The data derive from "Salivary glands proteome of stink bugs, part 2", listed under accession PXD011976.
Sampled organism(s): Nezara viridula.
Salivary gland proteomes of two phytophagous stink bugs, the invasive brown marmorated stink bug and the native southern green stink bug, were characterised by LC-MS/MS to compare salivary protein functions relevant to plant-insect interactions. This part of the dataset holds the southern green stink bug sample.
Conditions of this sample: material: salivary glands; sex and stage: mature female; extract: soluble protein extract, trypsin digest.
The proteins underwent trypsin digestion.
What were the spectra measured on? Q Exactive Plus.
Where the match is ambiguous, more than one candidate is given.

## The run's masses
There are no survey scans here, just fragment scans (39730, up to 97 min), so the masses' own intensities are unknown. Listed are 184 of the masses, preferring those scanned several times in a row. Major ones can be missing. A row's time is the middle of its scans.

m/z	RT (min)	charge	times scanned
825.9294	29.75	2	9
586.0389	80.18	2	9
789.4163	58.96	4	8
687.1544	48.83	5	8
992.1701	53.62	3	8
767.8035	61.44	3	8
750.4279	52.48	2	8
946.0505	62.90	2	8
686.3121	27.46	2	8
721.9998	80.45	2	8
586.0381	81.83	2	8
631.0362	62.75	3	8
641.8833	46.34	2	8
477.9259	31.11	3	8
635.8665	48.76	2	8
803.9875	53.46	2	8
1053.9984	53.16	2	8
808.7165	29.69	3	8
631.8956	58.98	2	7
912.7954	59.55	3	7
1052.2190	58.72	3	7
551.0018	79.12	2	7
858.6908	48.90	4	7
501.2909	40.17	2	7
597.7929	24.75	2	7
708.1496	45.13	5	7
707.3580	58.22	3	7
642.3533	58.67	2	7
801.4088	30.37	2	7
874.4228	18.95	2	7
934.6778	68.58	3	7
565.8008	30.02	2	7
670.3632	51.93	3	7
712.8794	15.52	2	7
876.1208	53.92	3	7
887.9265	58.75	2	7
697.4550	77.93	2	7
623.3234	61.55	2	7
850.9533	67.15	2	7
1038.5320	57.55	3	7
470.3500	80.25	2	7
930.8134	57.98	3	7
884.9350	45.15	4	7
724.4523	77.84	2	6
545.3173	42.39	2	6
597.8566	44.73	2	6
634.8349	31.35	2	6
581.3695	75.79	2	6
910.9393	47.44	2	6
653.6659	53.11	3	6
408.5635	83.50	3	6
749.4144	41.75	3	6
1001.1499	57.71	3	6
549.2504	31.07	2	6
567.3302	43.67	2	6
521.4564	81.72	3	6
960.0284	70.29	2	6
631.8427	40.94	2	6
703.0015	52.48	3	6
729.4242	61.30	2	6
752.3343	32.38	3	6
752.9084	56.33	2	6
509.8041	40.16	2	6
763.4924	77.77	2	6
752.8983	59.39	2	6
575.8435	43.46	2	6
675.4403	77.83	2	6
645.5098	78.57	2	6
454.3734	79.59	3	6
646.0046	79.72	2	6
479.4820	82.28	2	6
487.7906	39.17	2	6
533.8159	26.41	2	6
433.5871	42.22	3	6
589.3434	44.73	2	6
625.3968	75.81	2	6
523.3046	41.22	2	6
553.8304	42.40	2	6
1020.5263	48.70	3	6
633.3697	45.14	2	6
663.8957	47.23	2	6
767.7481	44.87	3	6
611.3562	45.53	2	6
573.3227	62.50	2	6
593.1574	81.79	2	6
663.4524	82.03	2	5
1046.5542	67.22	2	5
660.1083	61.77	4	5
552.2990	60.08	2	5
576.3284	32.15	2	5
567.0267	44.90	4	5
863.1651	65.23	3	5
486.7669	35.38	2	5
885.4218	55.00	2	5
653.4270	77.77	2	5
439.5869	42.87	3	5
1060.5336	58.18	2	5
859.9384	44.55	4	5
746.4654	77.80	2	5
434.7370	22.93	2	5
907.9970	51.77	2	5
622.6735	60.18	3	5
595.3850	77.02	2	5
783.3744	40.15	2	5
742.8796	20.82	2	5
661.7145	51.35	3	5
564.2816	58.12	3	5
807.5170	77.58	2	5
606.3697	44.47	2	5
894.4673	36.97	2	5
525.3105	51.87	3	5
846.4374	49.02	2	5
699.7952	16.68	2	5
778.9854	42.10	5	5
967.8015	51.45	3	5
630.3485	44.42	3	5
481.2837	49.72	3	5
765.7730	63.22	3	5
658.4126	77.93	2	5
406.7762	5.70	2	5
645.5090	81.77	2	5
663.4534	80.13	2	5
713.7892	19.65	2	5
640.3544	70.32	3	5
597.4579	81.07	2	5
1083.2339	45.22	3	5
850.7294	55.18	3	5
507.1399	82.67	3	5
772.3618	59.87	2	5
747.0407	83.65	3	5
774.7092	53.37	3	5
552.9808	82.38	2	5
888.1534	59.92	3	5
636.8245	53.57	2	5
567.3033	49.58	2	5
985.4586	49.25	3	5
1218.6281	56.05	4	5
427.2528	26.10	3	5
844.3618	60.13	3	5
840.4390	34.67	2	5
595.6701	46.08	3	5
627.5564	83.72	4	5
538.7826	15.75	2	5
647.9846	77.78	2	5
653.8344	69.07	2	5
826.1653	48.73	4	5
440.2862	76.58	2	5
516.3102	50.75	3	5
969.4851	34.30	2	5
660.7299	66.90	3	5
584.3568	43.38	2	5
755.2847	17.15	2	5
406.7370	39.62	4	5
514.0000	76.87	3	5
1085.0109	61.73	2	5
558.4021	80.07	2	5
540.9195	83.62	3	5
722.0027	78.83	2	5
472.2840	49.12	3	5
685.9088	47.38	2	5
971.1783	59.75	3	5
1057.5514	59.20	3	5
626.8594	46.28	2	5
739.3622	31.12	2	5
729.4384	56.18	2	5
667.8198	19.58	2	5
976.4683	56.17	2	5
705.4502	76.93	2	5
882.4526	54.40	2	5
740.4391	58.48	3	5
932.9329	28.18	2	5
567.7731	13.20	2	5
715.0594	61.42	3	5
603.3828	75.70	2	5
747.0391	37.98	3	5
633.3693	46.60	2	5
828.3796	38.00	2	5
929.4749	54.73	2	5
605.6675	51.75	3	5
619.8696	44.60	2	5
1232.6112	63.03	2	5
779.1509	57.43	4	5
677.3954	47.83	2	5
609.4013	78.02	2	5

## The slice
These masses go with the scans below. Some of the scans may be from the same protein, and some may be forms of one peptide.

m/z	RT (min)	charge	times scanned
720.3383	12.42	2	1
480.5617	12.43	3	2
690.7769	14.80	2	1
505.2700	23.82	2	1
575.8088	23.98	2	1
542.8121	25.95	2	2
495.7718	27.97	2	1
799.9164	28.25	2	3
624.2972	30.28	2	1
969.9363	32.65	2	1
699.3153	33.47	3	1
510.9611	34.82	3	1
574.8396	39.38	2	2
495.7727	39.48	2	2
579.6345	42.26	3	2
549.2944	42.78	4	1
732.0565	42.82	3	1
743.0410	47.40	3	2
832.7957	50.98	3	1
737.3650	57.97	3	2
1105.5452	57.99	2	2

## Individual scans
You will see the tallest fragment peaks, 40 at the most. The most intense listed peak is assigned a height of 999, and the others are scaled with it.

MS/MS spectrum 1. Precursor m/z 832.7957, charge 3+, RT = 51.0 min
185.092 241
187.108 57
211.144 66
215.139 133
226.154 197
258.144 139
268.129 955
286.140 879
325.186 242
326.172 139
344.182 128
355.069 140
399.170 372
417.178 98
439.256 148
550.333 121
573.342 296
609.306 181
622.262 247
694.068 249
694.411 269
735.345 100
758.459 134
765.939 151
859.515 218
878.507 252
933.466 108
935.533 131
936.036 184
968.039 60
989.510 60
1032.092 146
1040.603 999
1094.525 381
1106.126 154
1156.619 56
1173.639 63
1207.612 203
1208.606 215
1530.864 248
Fragment ions: 573.342 y5, 758.459 y7 +GK, 1530.864 y14, 765.939 y14 2+, 878.507 y16 2+ +PK, 935.533 y17 2+ +N, 1040.603 y19 2+ +PI, 1106.126 y20 2+ +M, 185.092 b2 +[+42.0106]-AA, 286.140 b3 +T, 417.178 b4 +M, 1032.092 y19-NH3 2+, 268.129 b3-H2O, 399.170 b4-H2O, 609.306 b6-H2O, 258.144 a3, 211.144 internal-PI, 215.139 internal-LT, 226.154 internal-PK, 325.186 internal-PIN, 550.333 internal-PINPK, 936.036 y17 2+ 13C
Proposed peptide: [+42.0106]-AATMPINPKPFLNSLTGKPVMVK (prob. 90%)
Protein: Sm protein F (NEZAVI_LOCUS9013, A0A9P0HCS8)

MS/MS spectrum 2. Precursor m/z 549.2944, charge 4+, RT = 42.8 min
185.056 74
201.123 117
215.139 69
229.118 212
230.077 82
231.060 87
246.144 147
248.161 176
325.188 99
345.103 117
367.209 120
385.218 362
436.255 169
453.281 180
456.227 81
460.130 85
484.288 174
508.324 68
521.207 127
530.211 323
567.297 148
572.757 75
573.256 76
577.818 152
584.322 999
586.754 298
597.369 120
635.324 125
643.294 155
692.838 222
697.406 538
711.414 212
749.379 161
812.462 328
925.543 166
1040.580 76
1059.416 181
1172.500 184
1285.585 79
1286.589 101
Fragment ions: 248.161 y2 +TK, 385.218 y3 +H, 484.288 y4 +V, 597.369 y5 +L, 711.414 y6 +N, 812.462 y7 +T, 925.543 y8 +L, 1040.580 y9 +D, 635.324 y12 2+ +DGG, 692.838 y13 2+ +D, 749.379 y14 2+ +L, 453.281 b4, 584.322 b5 +M, 697.406 b6 +I, 367.209 y3-H2O, 436.255 b4-NH3, 567.297 b5-NH3, 201.123 internal-LD-CO, 215.139 internal-LT, 229.118 internal-LD, 230.077 internal-DGG, 231.060 internal-DD, 325.188 internal-PLN, 345.103 internal-DDGG, 456.227 internal-PLNM
Proposed peptide: KPLNMILDDGGDLTNLVHTK (prob. 99%)
Protein: Adenosylhomocysteinase (NEZAVI_LOCUS7373, A0A9P0H8U1)

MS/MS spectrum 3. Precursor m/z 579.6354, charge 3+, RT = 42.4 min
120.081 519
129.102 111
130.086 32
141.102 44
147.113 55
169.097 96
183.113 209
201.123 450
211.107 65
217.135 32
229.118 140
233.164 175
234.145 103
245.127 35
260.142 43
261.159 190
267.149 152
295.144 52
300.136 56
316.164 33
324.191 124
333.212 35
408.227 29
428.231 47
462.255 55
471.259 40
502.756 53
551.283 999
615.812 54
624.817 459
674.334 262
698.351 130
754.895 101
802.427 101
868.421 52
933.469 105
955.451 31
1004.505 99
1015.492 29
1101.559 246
Fragment ions: 147.113 y1 +K, 234.145 y2 +S, 333.212 y3 +V, 462.255 y4 +E, 674.334 y6 +PD, 802.427 y7 +K, 933.469 y8 +M, 1004.505 y9 +A, 502.756 y9 2+, 1101.559 y10 +P, 551.283 y10 2+, 624.817 y11 2+ +F, 698.351 y12 2+ +F, 754.895 y13 2+ +L, 229.118 b2 +EV, 129.102 y1-H2O, 130.086 y1-NH3, 615.812 y11-H2O 2+, 211.107 b2-H2O, 324.191 b3-H2O, 471.259 b4-H2O, 201.123 a2, 141.102 internal-PA-CO, 169.097 internal-PA, 217.135 internal-FP-CO, 233.164 internal-LF-CO, 245.127 internal-FP, 260.142 internal-MK, 261.159 internal-LF, 267.149 internal-FF-CO, 295.144 internal-FF, 300.136 internal-PAM, 316.164 internal-FPA, 408.227 internal-LFF, 428.231 internal-PAMK, 120.081 immonium F
Proposed peptide: EVLFFPAMKPDEVSK (prob. 99%)
Protein: Lysine--tRNA ligase (NEZAVI_LOCUS6027, A0A9P0H5M2)

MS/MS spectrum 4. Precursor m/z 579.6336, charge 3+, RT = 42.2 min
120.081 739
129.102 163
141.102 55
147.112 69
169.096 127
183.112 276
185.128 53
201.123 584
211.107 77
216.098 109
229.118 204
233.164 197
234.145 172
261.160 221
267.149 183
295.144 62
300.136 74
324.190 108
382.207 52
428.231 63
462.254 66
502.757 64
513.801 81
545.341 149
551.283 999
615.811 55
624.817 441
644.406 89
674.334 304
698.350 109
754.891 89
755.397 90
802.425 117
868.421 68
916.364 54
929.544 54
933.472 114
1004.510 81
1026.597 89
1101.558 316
The same precursor as scan 3 and at about the same time. Shared peaks include that scan's y8, y9, y9 2+, y10, y10 2+, y11 2+, y12 2+ and y13 2+.
Fragment ions: 147.112 y1 +K, 234.145 y2 +S, 462.254 y4 +EV, 674.334 y6 +PD, 802.425 y7 +K, 933.472 y8 +M, 1004.510 y9 +A, 502.757 y9 2+, 1101.558 y10 +P, 551.283 y10 2+, 624.817 y11 2+ +F, 698.350 y12 2+ +F, 754.891 y13 2+ +L, 229.118 b2 +EV, 129.102 y1-H2O, 615.811 y11-H2O 2+, 211.107 b2-H2O, 324.190 b3-H2O, 201.123 a2, 141.102 internal-PA-CO, 169.096 internal-PA, 233.164 internal-LF-CO, 261.160 internal-LF, 267.149 internal-FF-CO, 295.144 internal-FF, 300.136 internal-PAM, 428.231 internal-PAMK, 120.081 immonium F, 755.397 y13 2+ 13C
Proposed peptide: EVLFFPAMKPDEVSK (prob. 99%)
Protein: Lysine--tRNA ligase (NEZAVI_LOCUS6027, A0A9P0H5M2)

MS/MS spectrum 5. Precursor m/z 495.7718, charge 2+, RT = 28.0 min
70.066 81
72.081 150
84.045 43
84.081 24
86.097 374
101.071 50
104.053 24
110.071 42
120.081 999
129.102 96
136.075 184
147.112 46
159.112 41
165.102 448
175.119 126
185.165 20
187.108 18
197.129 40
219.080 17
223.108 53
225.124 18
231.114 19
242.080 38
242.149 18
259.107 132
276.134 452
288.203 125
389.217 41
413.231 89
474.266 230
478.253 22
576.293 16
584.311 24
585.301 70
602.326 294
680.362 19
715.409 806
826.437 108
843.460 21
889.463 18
Fragment ions: 175.119 y1 +R, 288.203 y2 +L, 474.266 y4 +GE, 602.326 y5 +Q, 715.409 y6 +L, 843.460 y7 +Q, 276.134 b2 +FQ, 389.217 b3 +L, 584.311 y5-H2O, 585.301 y5-NH3, 826.437 y7-NH3, 413.231 y7-H2O 2+, 259.107 b2-NH3, 242.149 internal-QL, 84.045 immonium E-H2O, 86.097 immonium L/I, 101.071 immonium Q, 120.081 immonium F
Proposed peptide: FQLQGELR (prob. 99%)
Protein: Solute carrier family 25 member 35 (NEZAVI_LOCUS13603, A0A9P0HMC9)

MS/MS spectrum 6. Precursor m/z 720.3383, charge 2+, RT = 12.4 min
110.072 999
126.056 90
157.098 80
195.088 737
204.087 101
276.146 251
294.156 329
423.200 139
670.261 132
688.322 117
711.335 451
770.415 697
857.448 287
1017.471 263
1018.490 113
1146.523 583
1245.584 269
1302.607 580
Fragment ions: 770.415 y7, 857.448 y8 +S, 1017.471 y9 +C[+57.0215], 1146.523 y10 +E, 1245.584 y11 +V, 1302.607 y12 +G, 195.088 b2 +HG, 294.156 b3 +V, 423.200 b4 +E, 670.261 b6 +C[+57.0215]S, 276.146 b3-H2O, 711.335 parent-H2O 2+, 157.098 internal-GV, 110.072 immonium H
Proposed peptide: HGVEC[+57.0215]SPPQTTAR (prob. 99%)
Protein: Lysine--tRNA ligase (NEZAVI_LOCUS6027, A0A9P0H5M2)

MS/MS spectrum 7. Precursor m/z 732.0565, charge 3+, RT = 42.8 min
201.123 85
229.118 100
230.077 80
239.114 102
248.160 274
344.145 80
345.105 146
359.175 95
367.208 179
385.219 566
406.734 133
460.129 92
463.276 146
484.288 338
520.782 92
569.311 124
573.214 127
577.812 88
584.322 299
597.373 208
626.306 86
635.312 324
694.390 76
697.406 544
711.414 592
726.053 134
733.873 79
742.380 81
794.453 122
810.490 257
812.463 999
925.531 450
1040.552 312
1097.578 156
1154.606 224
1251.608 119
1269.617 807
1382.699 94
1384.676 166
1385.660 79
The same neutral mass as scan 2, at another charge and at about the same time. Recurring here: scan 2's b5, b6, y2, y3, y4, y5, y6 and y7.
Fragment ions: 248.160 y2 +TK, 385.219 y3 +H, 484.288 y4 +V, 597.373 y5 +L, 711.414 y6 +N, 812.463 y7 +T, 406.734 y7 2+, 463.276 y8 2+ +L, 577.812 y11 2+ +GGD, 1384.676 y13 +DD, 584.322 b5, 697.406 b6 +I, 810.490 b7 +L, 1040.552 b9 +DD, 520.782 b9 2+, 1097.578 b10 +G, 1269.617 b12 +GD, 635.312 b12 2+, 1382.699 b13 +L, 742.380 b14 2+ +T, 367.208 y3-H2O, 694.390 y6-NH3, 794.453 y7-H2O, 1251.608 b12-H2O, 626.306 b12-H2O 2+, 733.873 b14-NH3 2+, 726.053 parent-H2O 3+, 201.123 internal-LD-CO, 229.118 internal-LD, 230.077 internal-DGG, 239.114 internal-HT, 344.145 internal-LDD, 345.105 internal-DDGG, 359.175 internal-LNM, 569.311 internal-PLNMI
Proposed peptide: KPLNMILDDGGDLTNLVHTK (prob. 99%)
Protein: Adenosylhomocysteinase (NEZAVI_LOCUS7373, A0A9P0H8U1)

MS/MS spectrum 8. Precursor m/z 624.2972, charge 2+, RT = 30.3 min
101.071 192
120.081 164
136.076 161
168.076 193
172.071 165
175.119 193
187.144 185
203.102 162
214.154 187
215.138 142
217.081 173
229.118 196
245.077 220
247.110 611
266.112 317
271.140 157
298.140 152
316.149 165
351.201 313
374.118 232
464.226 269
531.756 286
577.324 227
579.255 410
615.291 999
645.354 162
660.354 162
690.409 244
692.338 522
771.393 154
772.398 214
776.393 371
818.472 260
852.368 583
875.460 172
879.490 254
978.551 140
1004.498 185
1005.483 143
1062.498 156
Fragment ions: 175.119 y1 +R, 464.226 y4 +TMG, 579.255 y5 +D, 692.338 y6 +L, 852.368 y7 +C[+57.0215], 1062.498 y9 +PL, 531.756 y9 2+, 168.076 b2-H2O, 266.112 b3-NH3, 101.071 a1, 615.291 parent-H2O 2+, 217.081 internal-DT, 229.118 internal-LD
Proposed peptide: QGPLC[+57.0215]LDTMGR (prob. 99%)
Protein: Polypeptide N-acetylgalactosaminyltransferase (NEZAVI_LOCUS15062, A0A9P0HSA0)

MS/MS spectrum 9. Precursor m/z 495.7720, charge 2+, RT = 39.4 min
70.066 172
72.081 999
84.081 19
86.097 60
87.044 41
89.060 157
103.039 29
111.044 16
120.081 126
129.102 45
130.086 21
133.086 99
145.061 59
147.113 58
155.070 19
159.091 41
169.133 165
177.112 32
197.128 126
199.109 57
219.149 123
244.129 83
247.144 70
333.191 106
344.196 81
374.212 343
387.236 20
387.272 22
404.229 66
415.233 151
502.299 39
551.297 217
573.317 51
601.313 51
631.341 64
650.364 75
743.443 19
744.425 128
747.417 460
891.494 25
Fragment ions: 147.113 y1 +K, 333.191 y2 +W, 404.229 y3 +A, 551.297 y4 +F, 650.364 y5 +V, 747.417 y6 +P, 374.212 y6 2+, 145.061 b2 +SG, 244.129 b3 +V, 129.102 y1-H2O, 130.086 y1-NH3, 415.233 y7-NH3 2+, 169.133 internal-VP-CO, 197.128 internal-VP, 219.149 internal-VF-CO, 247.144 internal-VF, 344.196 internal-PVF, 601.313 internal-PVFAW, 70.066 immonium P, 72.081 immonium V, 84.081 immonium K-NH3, 120.081 immonium F, 159.091 immonium W
Proposed peptide: SGVPVFAWK (prob. 99%)
Protein: Adenosylhomocysteinase (NEZAVI_LOCUS7373, A0A9P0H8U1)

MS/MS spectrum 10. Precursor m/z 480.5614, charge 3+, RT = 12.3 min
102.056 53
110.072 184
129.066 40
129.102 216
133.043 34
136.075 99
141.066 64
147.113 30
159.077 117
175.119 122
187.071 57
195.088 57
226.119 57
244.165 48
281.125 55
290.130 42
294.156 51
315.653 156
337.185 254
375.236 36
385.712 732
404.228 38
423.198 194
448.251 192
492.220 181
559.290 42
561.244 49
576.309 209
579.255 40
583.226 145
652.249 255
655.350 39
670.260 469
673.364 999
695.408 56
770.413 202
Same neutral mass as scan 6, at another charge and at about the same time. The peaks in common include that scan's b2, b3, b4, b6 and y7.
Fragment ions: 175.119 y1 +R, 448.251 y4 +TTA, 576.309 y5 +Q, 673.364 y6 +P, 337.185 y6 2+, 770.413 y7 +P, 385.712 y7 2+, 195.088 b2 +HG, 294.156 b3 +V, 423.198 b4 +E, 583.226 b5 +C[+57.0215], 670.260 b6 +S, 655.350 y6-H2O, 652.249 b6-H2O, 226.119 internal-PQ, 102.056 immonium E, 110.072 immonium H, 133.043 immonium C(cam)
Proposed peptide: HGVEC[+57.0215]SPPQTTAR (prob. 99%)
Protein: Lysine--tRNA ligase (NEZAVI_LOCUS6027, A0A9P0H5M2)

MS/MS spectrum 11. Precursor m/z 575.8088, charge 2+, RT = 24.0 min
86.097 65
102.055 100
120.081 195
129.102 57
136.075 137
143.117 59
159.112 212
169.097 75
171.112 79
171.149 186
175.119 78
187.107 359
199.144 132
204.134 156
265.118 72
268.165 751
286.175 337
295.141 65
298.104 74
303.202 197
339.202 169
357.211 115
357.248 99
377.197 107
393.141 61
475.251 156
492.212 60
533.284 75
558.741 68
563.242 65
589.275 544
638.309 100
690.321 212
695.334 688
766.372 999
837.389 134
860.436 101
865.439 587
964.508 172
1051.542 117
Fragment ions: 204.134 y2 +GK, 303.202 y3 +V, 475.251 y5 +GD, 638.309 y6 +Y, 695.334 y7 +G, 766.372 y8 +A, 865.439 y9 +V, 964.508 y10 +V, 1051.542 y11 +S, 187.107 b2 +VS, 286.175 b3 +V, 129.102 y1-H2O, 169.097 b2-H2O, 268.165 b3-H2O, 159.112 a2, 143.117 internal-VA-CO, 171.112 internal-VA, 171.149 internal-VV-CO, 199.144 internal-VV, 357.211 internal-SVVA, 393.141 internal-GYGD, 136.075 immonium Y
Proposed peptide: VSVVAGYGDVGK (prob. 99%)
Protein: Adenosylhomocysteinase (NEZAVI_LOCUS7373, A0A9P0H8U1)
Looks chimeric with: EGEFTPDAMR/2 at m/z 576.75, with 175.119 y1, 377.197 y3, 589.275 y5, 690.321 y6, 837.389 y7

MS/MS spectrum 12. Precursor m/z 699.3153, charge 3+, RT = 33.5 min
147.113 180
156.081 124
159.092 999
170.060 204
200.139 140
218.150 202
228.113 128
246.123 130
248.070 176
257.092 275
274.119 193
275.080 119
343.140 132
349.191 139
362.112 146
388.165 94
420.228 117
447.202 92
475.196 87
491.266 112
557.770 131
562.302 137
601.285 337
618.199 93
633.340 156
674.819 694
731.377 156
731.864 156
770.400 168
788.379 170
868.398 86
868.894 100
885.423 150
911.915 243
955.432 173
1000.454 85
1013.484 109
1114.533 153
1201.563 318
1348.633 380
Fragment ions: 147.113 y1 +K, 218.150 y2 +A, 349.191 y3 +M, 420.228 y4 +A, 491.266 y5 +A, 562.302 y6 +A, 633.340 y7 +A, 770.400 y8 +H, 885.423 y9 +D, 1013.484 y10 +Q, 1114.533 y11 +T, 557.770 y11 2+, 1201.563 y12 +S, 601.285 y12 2+, 1348.633 y13 +F, 674.819 y13 2+, 788.379 y15 2+ +NI, 868.398 y16 2+ +C[+57.0215], 911.915 y17 2+ +S, 955.432 y18 2+ +S, 274.119 b2 +WS, 200.139 y2-H2O, 343.140 b3-H2O, 618.199 b5-NH3, 246.123 a2, 248.070 internal-SC[+57.0215], 275.080 internal-C[+57.0215]N, 362.112 internal-SC[+57.0215]N, 388.165 internal-C[+57.0215]NI, 475.196 internal-SC[+57.0215]NI, 159.092 immonium W, 868.894 y16 2+ 13C
Proposed peptide: WSSC[+57.0215]NIFSTQDHAAAAMAK (prob. 99%)
Protein: Adenosylhomocysteinase (NEZAVI_LOCUS7373, A0A9P0H8U1)

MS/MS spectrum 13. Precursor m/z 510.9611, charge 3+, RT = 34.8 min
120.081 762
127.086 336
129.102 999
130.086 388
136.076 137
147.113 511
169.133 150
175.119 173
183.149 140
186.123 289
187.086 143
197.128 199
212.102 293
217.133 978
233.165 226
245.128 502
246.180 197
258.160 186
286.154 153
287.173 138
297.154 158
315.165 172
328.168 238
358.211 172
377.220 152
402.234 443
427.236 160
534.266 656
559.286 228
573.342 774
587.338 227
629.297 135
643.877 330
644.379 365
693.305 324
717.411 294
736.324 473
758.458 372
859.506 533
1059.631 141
Fragment ions: 147.113 y1 +K, 246.180 y2 +V, 377.220 y3 +M, 573.342 y5 +PV, 287.173 y5 2+, 758.458 y7 +GK, 859.506 y8 +T, 587.338 y11 2+ +NSL, 643.877 y12 2+ +L, 717.411 y13 2+ +F, 245.128 b2 +PF, 358.211 b3 +L, 559.286 b5 +NS, 129.102 y1-H2O, 130.086 y1-NH3, 217.133 a2, 169.133 internal-PV-CO, 186.123 internal-GK, 197.128 internal-PV, 297.154 internal-LNS-H2O, 315.165 internal-LNS, 328.168 internal-PVM, 427.236 internal-PVMV, 120.081 immonium F, 644.379 y12 2+ 13C
Proposed peptide: PFLNSLTGKPVMVK (prob. 99%)
Protein: Sm protein F (NEZAVI_LOCUS9013, A0A9P0HCS8)

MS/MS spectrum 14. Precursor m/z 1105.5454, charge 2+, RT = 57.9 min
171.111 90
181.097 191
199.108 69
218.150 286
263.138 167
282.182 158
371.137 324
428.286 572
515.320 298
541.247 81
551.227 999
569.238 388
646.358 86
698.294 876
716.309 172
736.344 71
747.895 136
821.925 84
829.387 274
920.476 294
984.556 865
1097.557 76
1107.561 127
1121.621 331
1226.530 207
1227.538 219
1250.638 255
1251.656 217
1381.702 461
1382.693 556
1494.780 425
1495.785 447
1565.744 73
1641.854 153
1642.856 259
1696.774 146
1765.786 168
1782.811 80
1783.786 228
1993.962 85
Fragment ions: 218.150 y2 +AK, 428.286 y4 +PL, 515.320 y5 +S, 646.358 y6 +M, 984.556 y9 +PQI, 1121.621 y10 +H, 1250.638 y11 +E, 1381.702 y12 +M, 1494.780 y13 +I, 747.895 y13 2+, 1641.854 y14 +F, 920.476 y16 2+ +PT, 371.137 b3 +C[+57.0215]IN[-17.0265], 569.238 b5 +PT, 716.309 b6 +F, 829.387 b7 +I, 1226.530 b10 +MEH, 1782.811 b15, 551.227 b5-H2O, 698.294 b6-H2O, 1765.786 b15-NH3, 541.247 a5, 171.111 internal-PT-CO, 181.097 internal-PT-H2O, 199.108 internal-PT, 282.182 internal-PLA, 1227.538 b10 13C, 1495.785 y13 13C, 1642.856 y14 13C
Proposed peptide: C[+57.0215]IN[-17.0265]PTFIMEHPQIMSPLAK (prob. 75%); else something unlisted (prob. 25%)
Protein: Lysine--tRNA ligase (NEZAVI_LOCUS6027, A0A9P0H5M2), if the peptide is right

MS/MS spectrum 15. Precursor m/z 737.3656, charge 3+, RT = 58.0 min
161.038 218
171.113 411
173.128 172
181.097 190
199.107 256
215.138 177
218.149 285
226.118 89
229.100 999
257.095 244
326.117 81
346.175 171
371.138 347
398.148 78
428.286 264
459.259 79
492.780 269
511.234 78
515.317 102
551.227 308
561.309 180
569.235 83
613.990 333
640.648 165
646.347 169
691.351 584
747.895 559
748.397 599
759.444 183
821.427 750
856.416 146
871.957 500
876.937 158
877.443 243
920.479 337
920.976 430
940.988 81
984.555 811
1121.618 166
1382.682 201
Fragment ions: 218.149 y2 +AK, 428.286 y4 +PL, 515.317 y5 +S, 759.444 y7 +IM, 984.555 y9 +PQ, 492.780 y9 2+, 1121.618 y10 +H, 561.309 y10 2+, 691.351 y12 2+ +ME, 747.895 y13 2+ +I, 821.427 y14 2+ +F, 871.957 y15 2+ +T, 920.479 y16 2+ +P, 613.990 y16 3+, 257.095 b2 +C[+39.9949]I, 371.138 b3 +N, 569.235 b5 +PT, 551.227 b5-H2O, 229.100 a2, 171.113 internal-PT-CO, 181.097 internal-PT-H2O, 199.107 internal-PT, 226.118 internal-PQ, 346.175 internal-PTF, 398.148 internal-MEH, 459.259 internal-PTFI, 511.234 internal-IMEH, 748.397 y13 2+ 13C, 920.976 y16 2+ 13C
Proposed peptide: C[+39.9949]INPTFIMEHPQIMSPLAK (prob. 75%); else something unlisted (prob. 25%)
Protein: Lysine--tRNA ligase (NEZAVI_LOCUS6027, A0A9P0H5M2), if the peptide is right

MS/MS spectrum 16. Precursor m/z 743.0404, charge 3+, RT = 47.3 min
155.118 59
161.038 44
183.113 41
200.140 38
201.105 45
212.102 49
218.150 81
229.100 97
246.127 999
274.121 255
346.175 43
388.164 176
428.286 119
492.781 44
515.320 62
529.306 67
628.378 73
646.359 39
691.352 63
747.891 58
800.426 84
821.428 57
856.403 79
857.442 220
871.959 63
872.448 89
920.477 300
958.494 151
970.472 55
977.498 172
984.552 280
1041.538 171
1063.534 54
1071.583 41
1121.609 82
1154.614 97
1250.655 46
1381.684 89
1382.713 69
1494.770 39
Fragment ions: 218.150 y2 +AK, 428.286 y4 +PL, 515.320 y5 +S, 646.359 y6 +M, 984.552 y9 +PQI, 492.781 y9 2+, 1121.609 y10 +H, 1250.655 y11 +E, 1381.684 y12 +M, 691.352 y12 2+, 1494.770 y13 +I, 747.891 y13 2+, 821.428 y14 2+ +F, 871.959 y15 2+ +T, 920.477 y16 2+ +P, 977.498 y17 2+ +N, 274.121 b2 +C[+57.0215]I, 388.164 b3 +N, 200.140 y2-H2O, 246.127 a2, 212.102 internal-NP, 346.175 internal-PTF
Proposed peptide: C[+57.0215]INPTFIMEHPQIMSPLAK (prob. 99%)
Protein: Lysine--tRNA ligase (NEZAVI_LOCUS6027, A0A9P0H5M2)

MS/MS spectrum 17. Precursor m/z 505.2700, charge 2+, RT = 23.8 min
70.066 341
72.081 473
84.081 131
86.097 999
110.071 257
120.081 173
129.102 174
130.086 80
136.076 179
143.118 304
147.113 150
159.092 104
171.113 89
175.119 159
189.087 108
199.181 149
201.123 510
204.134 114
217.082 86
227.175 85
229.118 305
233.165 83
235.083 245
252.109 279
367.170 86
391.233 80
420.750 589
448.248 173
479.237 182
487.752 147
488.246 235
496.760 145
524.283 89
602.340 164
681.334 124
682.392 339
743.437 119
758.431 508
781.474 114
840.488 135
Fragment ions: 175.119 y1 +R, 602.340 y5, 758.431 y7 +GV, 448.248 y8 2+ +H, 252.109 b2 +NH, 479.237 b5 +GVA, 235.083 b2-NH3, 496.760 parent-NH3 2+, 143.118 internal-VA-CO, 171.113 internal-VA, 72.081 immonium V, 86.097 immonium L/I, 110.071 immonium H, 159.092 immonium W
Proposed peptide: NHGVAGLWR (prob. 99%)
Protein: Solute carrier family 25 member 35 (NEZAVI_LOCUS13603, A0A9P0HMC9)

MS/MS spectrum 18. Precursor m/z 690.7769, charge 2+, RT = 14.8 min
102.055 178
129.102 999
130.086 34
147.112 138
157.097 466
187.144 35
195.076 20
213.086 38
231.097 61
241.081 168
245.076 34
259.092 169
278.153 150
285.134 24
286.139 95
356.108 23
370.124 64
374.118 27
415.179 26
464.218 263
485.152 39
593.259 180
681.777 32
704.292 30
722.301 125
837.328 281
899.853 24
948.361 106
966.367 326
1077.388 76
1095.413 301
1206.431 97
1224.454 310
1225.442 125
Fragment ions: 147.112 y1 +K, 278.153 y2 +M, 464.218 y4 +GE, 593.259 y5 +E, 722.301 y6 +E, 837.328 y7 +D, 966.367 y8 +E, 1095.413 y9 +E, 1224.454 y10 +E, 157.097 b2 +GV, 286.139 b3 +E, 415.179 b4 +E, 130.086 y1-NH3, 704.292 y6-H2O, 948.361 y8-H2O, 129.102 a2, 681.777 parent-H2O 2+, 231.097 internal-EE-CO, 241.081 internal-EE-H2O, 245.076 internal-ED, 259.092 internal-EE, 356.108 internal-EED-H2O, 374.118 internal-EED, 102.055 immonium E
Proposed peptide: GVEEEDEEGEMK (prob. 99%)
Protein: Sm protein F (NEZAVI_LOCUS9013, A0A9P0HCS8)

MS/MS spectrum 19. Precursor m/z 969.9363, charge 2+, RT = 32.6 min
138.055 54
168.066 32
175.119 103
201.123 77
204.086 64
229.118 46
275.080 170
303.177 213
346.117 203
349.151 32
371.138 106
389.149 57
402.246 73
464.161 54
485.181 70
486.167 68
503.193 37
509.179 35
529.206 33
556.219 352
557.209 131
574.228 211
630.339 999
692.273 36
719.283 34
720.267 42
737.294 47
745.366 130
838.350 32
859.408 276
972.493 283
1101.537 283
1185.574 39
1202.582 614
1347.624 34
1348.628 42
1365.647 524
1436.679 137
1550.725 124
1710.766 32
Fragment ions: 175.119 y1 +R, 303.177 y2 +Q, 402.246 y3 +V, 630.339 y5 +PM, 745.366 y6 +D, 859.408 y7 +N, 972.493 y8 +L, 1101.537 y9 +E, 1202.582 y10 +T, 1365.647 y11 +Y, 1436.679 y12 +A, 1550.725 y13 +N, 1710.766 y14 +C[+57.0215], 229.118 b2 +EV, 389.149 b3 +C[+57.0215], 503.193 b4 +N, 574.228 b5 +A, 737.294 b6 +Y, 1347.624 y11-H2O, 1348.628 y11-NH3, 371.138 b3-H2O, 485.181 b4-H2O, 486.167 b4-NH3, 556.219 b5-H2O, 719.283 b6-H2O, 720.267 b6-NH3, 201.123 a2, 275.080 internal-C[+57.0215]N, 346.117 internal-C[+57.0215]NA, 349.151 internal-NAY, 509.179 internal-C[+57.0215]NAY
Proposed peptide: EVC[+57.0215]NAYTELNDPMVQR (prob. 99%)
Protein: Lysine--tRNA ligase (NEZAVI_LOCUS6027, A0A9P0H5M2)

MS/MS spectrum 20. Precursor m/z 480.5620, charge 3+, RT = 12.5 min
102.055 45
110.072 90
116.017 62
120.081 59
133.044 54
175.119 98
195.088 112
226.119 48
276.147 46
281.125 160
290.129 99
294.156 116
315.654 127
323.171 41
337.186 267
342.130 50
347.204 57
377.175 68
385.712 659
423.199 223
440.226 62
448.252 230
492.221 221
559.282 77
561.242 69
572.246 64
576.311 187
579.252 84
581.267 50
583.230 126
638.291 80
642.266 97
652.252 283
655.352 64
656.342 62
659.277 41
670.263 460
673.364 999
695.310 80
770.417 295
The same precursor as scan 10 and at about the same time. Shared peaks include that scan's b6, y1, y4, y5, y6, y6 2+, y7 and y7 2+.
Fragment ions: 175.119 y1 +R, 347.204 y3 +TA, 448.252 y4 +T, 576.311 y5 +Q, 673.364 y6 +P, 337.186 y6 2+, 770.417 y7 +P, 385.712 y7 2+, 195.088 b2 +HG, 294.156 b3 +V, 423.199 b4 +E, 583.230 b5 +C[+57.0215], 670.263 b6 +S, 559.282 y5-NH3, 655.352 y6-H2O, 656.342 y6-NH3, 276.147 b3-H2O, 652.252 b6-H2O, 642.266 a6, 226.119 internal-PQ, 323.171 internal-PPQ, 102.055 immonium E, 110.072 immonium H, 133.044 immonium C(cam)
Proposed peptide: HGVEC[+57.0215]SPPQTTAR (prob. 99%)
Protein: Lysine--tRNA ligase (NEZAVI_LOCUS6027, A0A9P0H5M2)

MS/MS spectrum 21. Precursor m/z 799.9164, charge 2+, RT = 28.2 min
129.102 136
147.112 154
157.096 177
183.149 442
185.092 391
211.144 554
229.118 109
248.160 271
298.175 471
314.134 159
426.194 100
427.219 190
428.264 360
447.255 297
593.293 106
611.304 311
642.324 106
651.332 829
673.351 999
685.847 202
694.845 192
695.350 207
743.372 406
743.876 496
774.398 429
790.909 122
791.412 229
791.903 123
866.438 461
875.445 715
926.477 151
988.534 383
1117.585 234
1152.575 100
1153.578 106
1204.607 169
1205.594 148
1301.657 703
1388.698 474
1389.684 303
Fragment ions: 147.112 y1 +K, 248.160 y2 +T, 447.255 y4 +AQ, 673.351 y6 +PE, 774.398 y7 +T, 875.445 y8 +T, 988.534 y9 +L, 1204.607 y11 +SE, 1301.657 y12 +P, 651.332 y12 2+, 1388.698 y13 +S, 694.845 y13 2+, 743.372 y14 2+ +P, 211.144 b2 +LP, 298.175 b3 +S, 611.304 b6 +PSE, 926.477 b9 +LTT, 1152.575 b11 +PE, 129.102 y1-H2O, 642.324 y12-H2O 2+, 685.847 y13-H2O 2+, 593.293 b6-H2O, 1205.594 b12-H2O, 183.149 a2, 790.909 parent-H2O 2+, 157.096 internal-PS-CO, 185.092 internal-PS, 314.134 internal-PSE, 427.219 internal-PSEL, 695.350 y13 2+ 13C, 743.876 y14 2+ 13C, 791.412 parent-H2O 2+ 13C, 1153.578 b11 13C
Proposed peptide: LPSPSELTTPEAQTK (prob. 99%)
Protein: Lysine--tRNA ligase (NEZAVI_LOCUS6027, A0A9P0H5M2)

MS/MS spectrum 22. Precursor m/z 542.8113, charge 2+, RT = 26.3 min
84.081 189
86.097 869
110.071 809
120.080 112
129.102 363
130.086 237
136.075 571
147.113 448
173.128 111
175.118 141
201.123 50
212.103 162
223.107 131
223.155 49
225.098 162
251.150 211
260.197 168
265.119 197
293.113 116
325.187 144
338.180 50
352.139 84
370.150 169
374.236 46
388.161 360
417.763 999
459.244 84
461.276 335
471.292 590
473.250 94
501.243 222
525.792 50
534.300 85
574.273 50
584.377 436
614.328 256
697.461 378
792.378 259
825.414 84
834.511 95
Fragment ions: 147.113 y1 +K, 260.197 y2 +I, 374.236 y3 +N, 471.292 y4 +P, 584.377 y5 +L, 697.461 y6 +L, 834.511 y7 +H, 417.763 y7 2+, 461.276 y8 2+ +S, 388.161 b3 +YSH, 501.243 b4 +L, 614.328 b5 +L, 825.414 b7 +PN, 129.102 y1-H2O, 130.086 y1-NH3, 370.150 b3-H2O, 223.107 a2, 473.250 a4, 534.300 parent-NH3 2+, 212.103 internal-PN, 223.155 internal-HL-CO, 225.098 internal-SH, 251.150 internal-HL, 325.187 internal-LPN, 338.180 internal-SHL, 84.081 immonium K-NH3, 86.097 immonium L/I, 110.071 immonium H, 136.075 immonium Y
Proposed peptide: YSHLLPNIK (prob. 99%)
Protein: Adenosylhomocysteinase (NEZAVI_LOCUS7373, A0A9P0H8U1)

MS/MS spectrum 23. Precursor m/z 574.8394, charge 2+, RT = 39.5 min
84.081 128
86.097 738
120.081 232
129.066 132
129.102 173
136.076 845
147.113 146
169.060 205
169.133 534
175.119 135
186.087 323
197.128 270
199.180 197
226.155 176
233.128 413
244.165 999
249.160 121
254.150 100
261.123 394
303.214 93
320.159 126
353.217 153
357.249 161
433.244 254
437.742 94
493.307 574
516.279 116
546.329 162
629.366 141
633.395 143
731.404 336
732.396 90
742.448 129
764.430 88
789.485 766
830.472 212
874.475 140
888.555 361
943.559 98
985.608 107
Fragment ions: 147.113 y1 +K, 244.165 y2 +P, 357.249 y3 +L, 633.395 y5 +YI, 789.485 y7 +GV, 888.555 y8 +V, 985.608 y9 +P, 493.307 y9 2+, 261.123 b2 +YP, 516.279 b5 +VGV, 129.102 y1-H2O, 226.155 y2-H2O, 233.128 a2, 169.133 internal-PV-CO, 197.128 internal-PV, 254.150 internal-PVG, 320.159 internal-GVY, 353.217 internal-PVGV, 433.244 internal-GVYI, 629.366 internal-PVGVYI, 84.081 immonium K-NH3, 86.097 immonium L/I, 136.076 immonium Y
Proposed peptide: YPVGVYILPK (prob. 99%)
Protein: Adenosylhomocysteinase (NEZAVI_LOCUS7373, A0A9P0H8U1)

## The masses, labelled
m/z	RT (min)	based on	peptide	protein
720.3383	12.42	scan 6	HGVEC[+57.0215]SPPQTTAR	Lysine--tRNA ligase (A0A9P0H5M2)
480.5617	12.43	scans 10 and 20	HGVEC[+57.0215]SPPQTTAR	Lysine--tRNA ligase (A0A9P0H5M2)
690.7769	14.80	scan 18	GVEEEDEEGEMK	Sm protein F (A0A9P0HCS8)
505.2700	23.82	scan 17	NHGVAGLWR	Solute carrier family 25 member 35 (A0A9P0HMC9)
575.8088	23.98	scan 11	VSVVAGYGDVGK	Adenosylhomocysteinase (A0A9P0H8U1)
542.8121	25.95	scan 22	YSHLLPNIK	Adenosylhomocysteinase (A0A9P0H8U1)
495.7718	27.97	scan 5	FQLQGELR	Solute carrier family 25 member 35 (A0A9P0HMC9)
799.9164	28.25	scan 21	LPSPSELTTPEAQTK	Lysine--tRNA ligase (A0A9P0H5M2)
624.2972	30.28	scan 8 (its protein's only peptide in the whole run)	QGPLC[+57.0215]LDTMGR	Polypeptide N-acetylgalactosaminyltransferase (A0A9P0HSA0) (rests on one peptide)
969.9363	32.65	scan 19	EVC[+57.0215]NAYTELNDPMVQR	Lysine--tRNA ligase (A0A9P0H5M2)
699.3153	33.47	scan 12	WSSC[+57.0215]NIFSTQDHAAAAMAK	Adenosylhomocysteinase (A0A9P0H8U1)
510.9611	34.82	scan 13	PFLNSLTGKPVMVK	Sm protein F (A0A9P0HCS8)
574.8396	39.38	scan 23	YPVGVYILPK	Adenosylhomocysteinase (A0A9P0H8U1)
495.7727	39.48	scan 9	SGVPVFAWK	Adenosylhomocysteinase (A0A9P0H8U1)
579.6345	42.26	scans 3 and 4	EVLFFPAMKPDEVSK	Lysine--tRNA ligase (A0A9P0H5M2)
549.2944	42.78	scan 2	KPLNMILDDGGDLTNLVHTK	Adenosylhomocysteinase (A0A9P0H8U1)
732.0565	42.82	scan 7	KPLNMILDDGGDLTNLVHTK	Adenosylhomocysteinase (A0A9P0H8U1)
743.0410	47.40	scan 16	C[+57.0215]INPTFIMEHPQIMSPLAK	Lysine--tRNA ligase (A0A9P0H5M2)
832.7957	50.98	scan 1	[+42.0106]-AATMPINPKPFLNSLTGKPVMVK	Sm protein F (A0A9P0HCS8)
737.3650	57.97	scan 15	C[+39.9949]INPTFIMEHPQIMSPLAK (uncertain)	Lysine--tRNA ligase (A0A9P0H5M2), if the peptide is right
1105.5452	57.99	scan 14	C[+57.0215]IN[-17.0265]PTFIMEHPQIMSPLAK (uncertain)	Lysine--tRNA ligase (A0A9P0H5M2), if the peptide is right

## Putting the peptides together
- Scans 1, 13 and 18: 3 peptides of Sm protein F (NEZAVI_LOCUS9013, A0A9P0HCS8). These scans cover residues 2-24 and 76-87 of its 88 residues.
- Scans 2, 7, 9, 11, 12, 22 and 23: 6 peptides of Adenosylhomocysteinase (NEZAVI_LOCUS7373, A0A9P0H8U1). These scans cover residues 44-71, 93-121, 185-196 and 349-358 of its 402 residues.
- Scans 3, 4, 6, 10, 16, 19, 20 and 21: 5 peptides of Lysine--tRNA ligase (NEZAVI_LOCUS6027, A0A9P0H5M2). These scans cover residues 410-424, 432-444, 458-476, 496-511 and 568-582 of its 591 residues. Scans 14 and 15 may belong here too.
- Scans 5 and 17: 2 peptides of Solute carrier family 25 member 35 (NEZAVI_LOCUS13603, A0A9P0HMC9). These scans cover residues 28-35 and 160-168 of its 310 residues.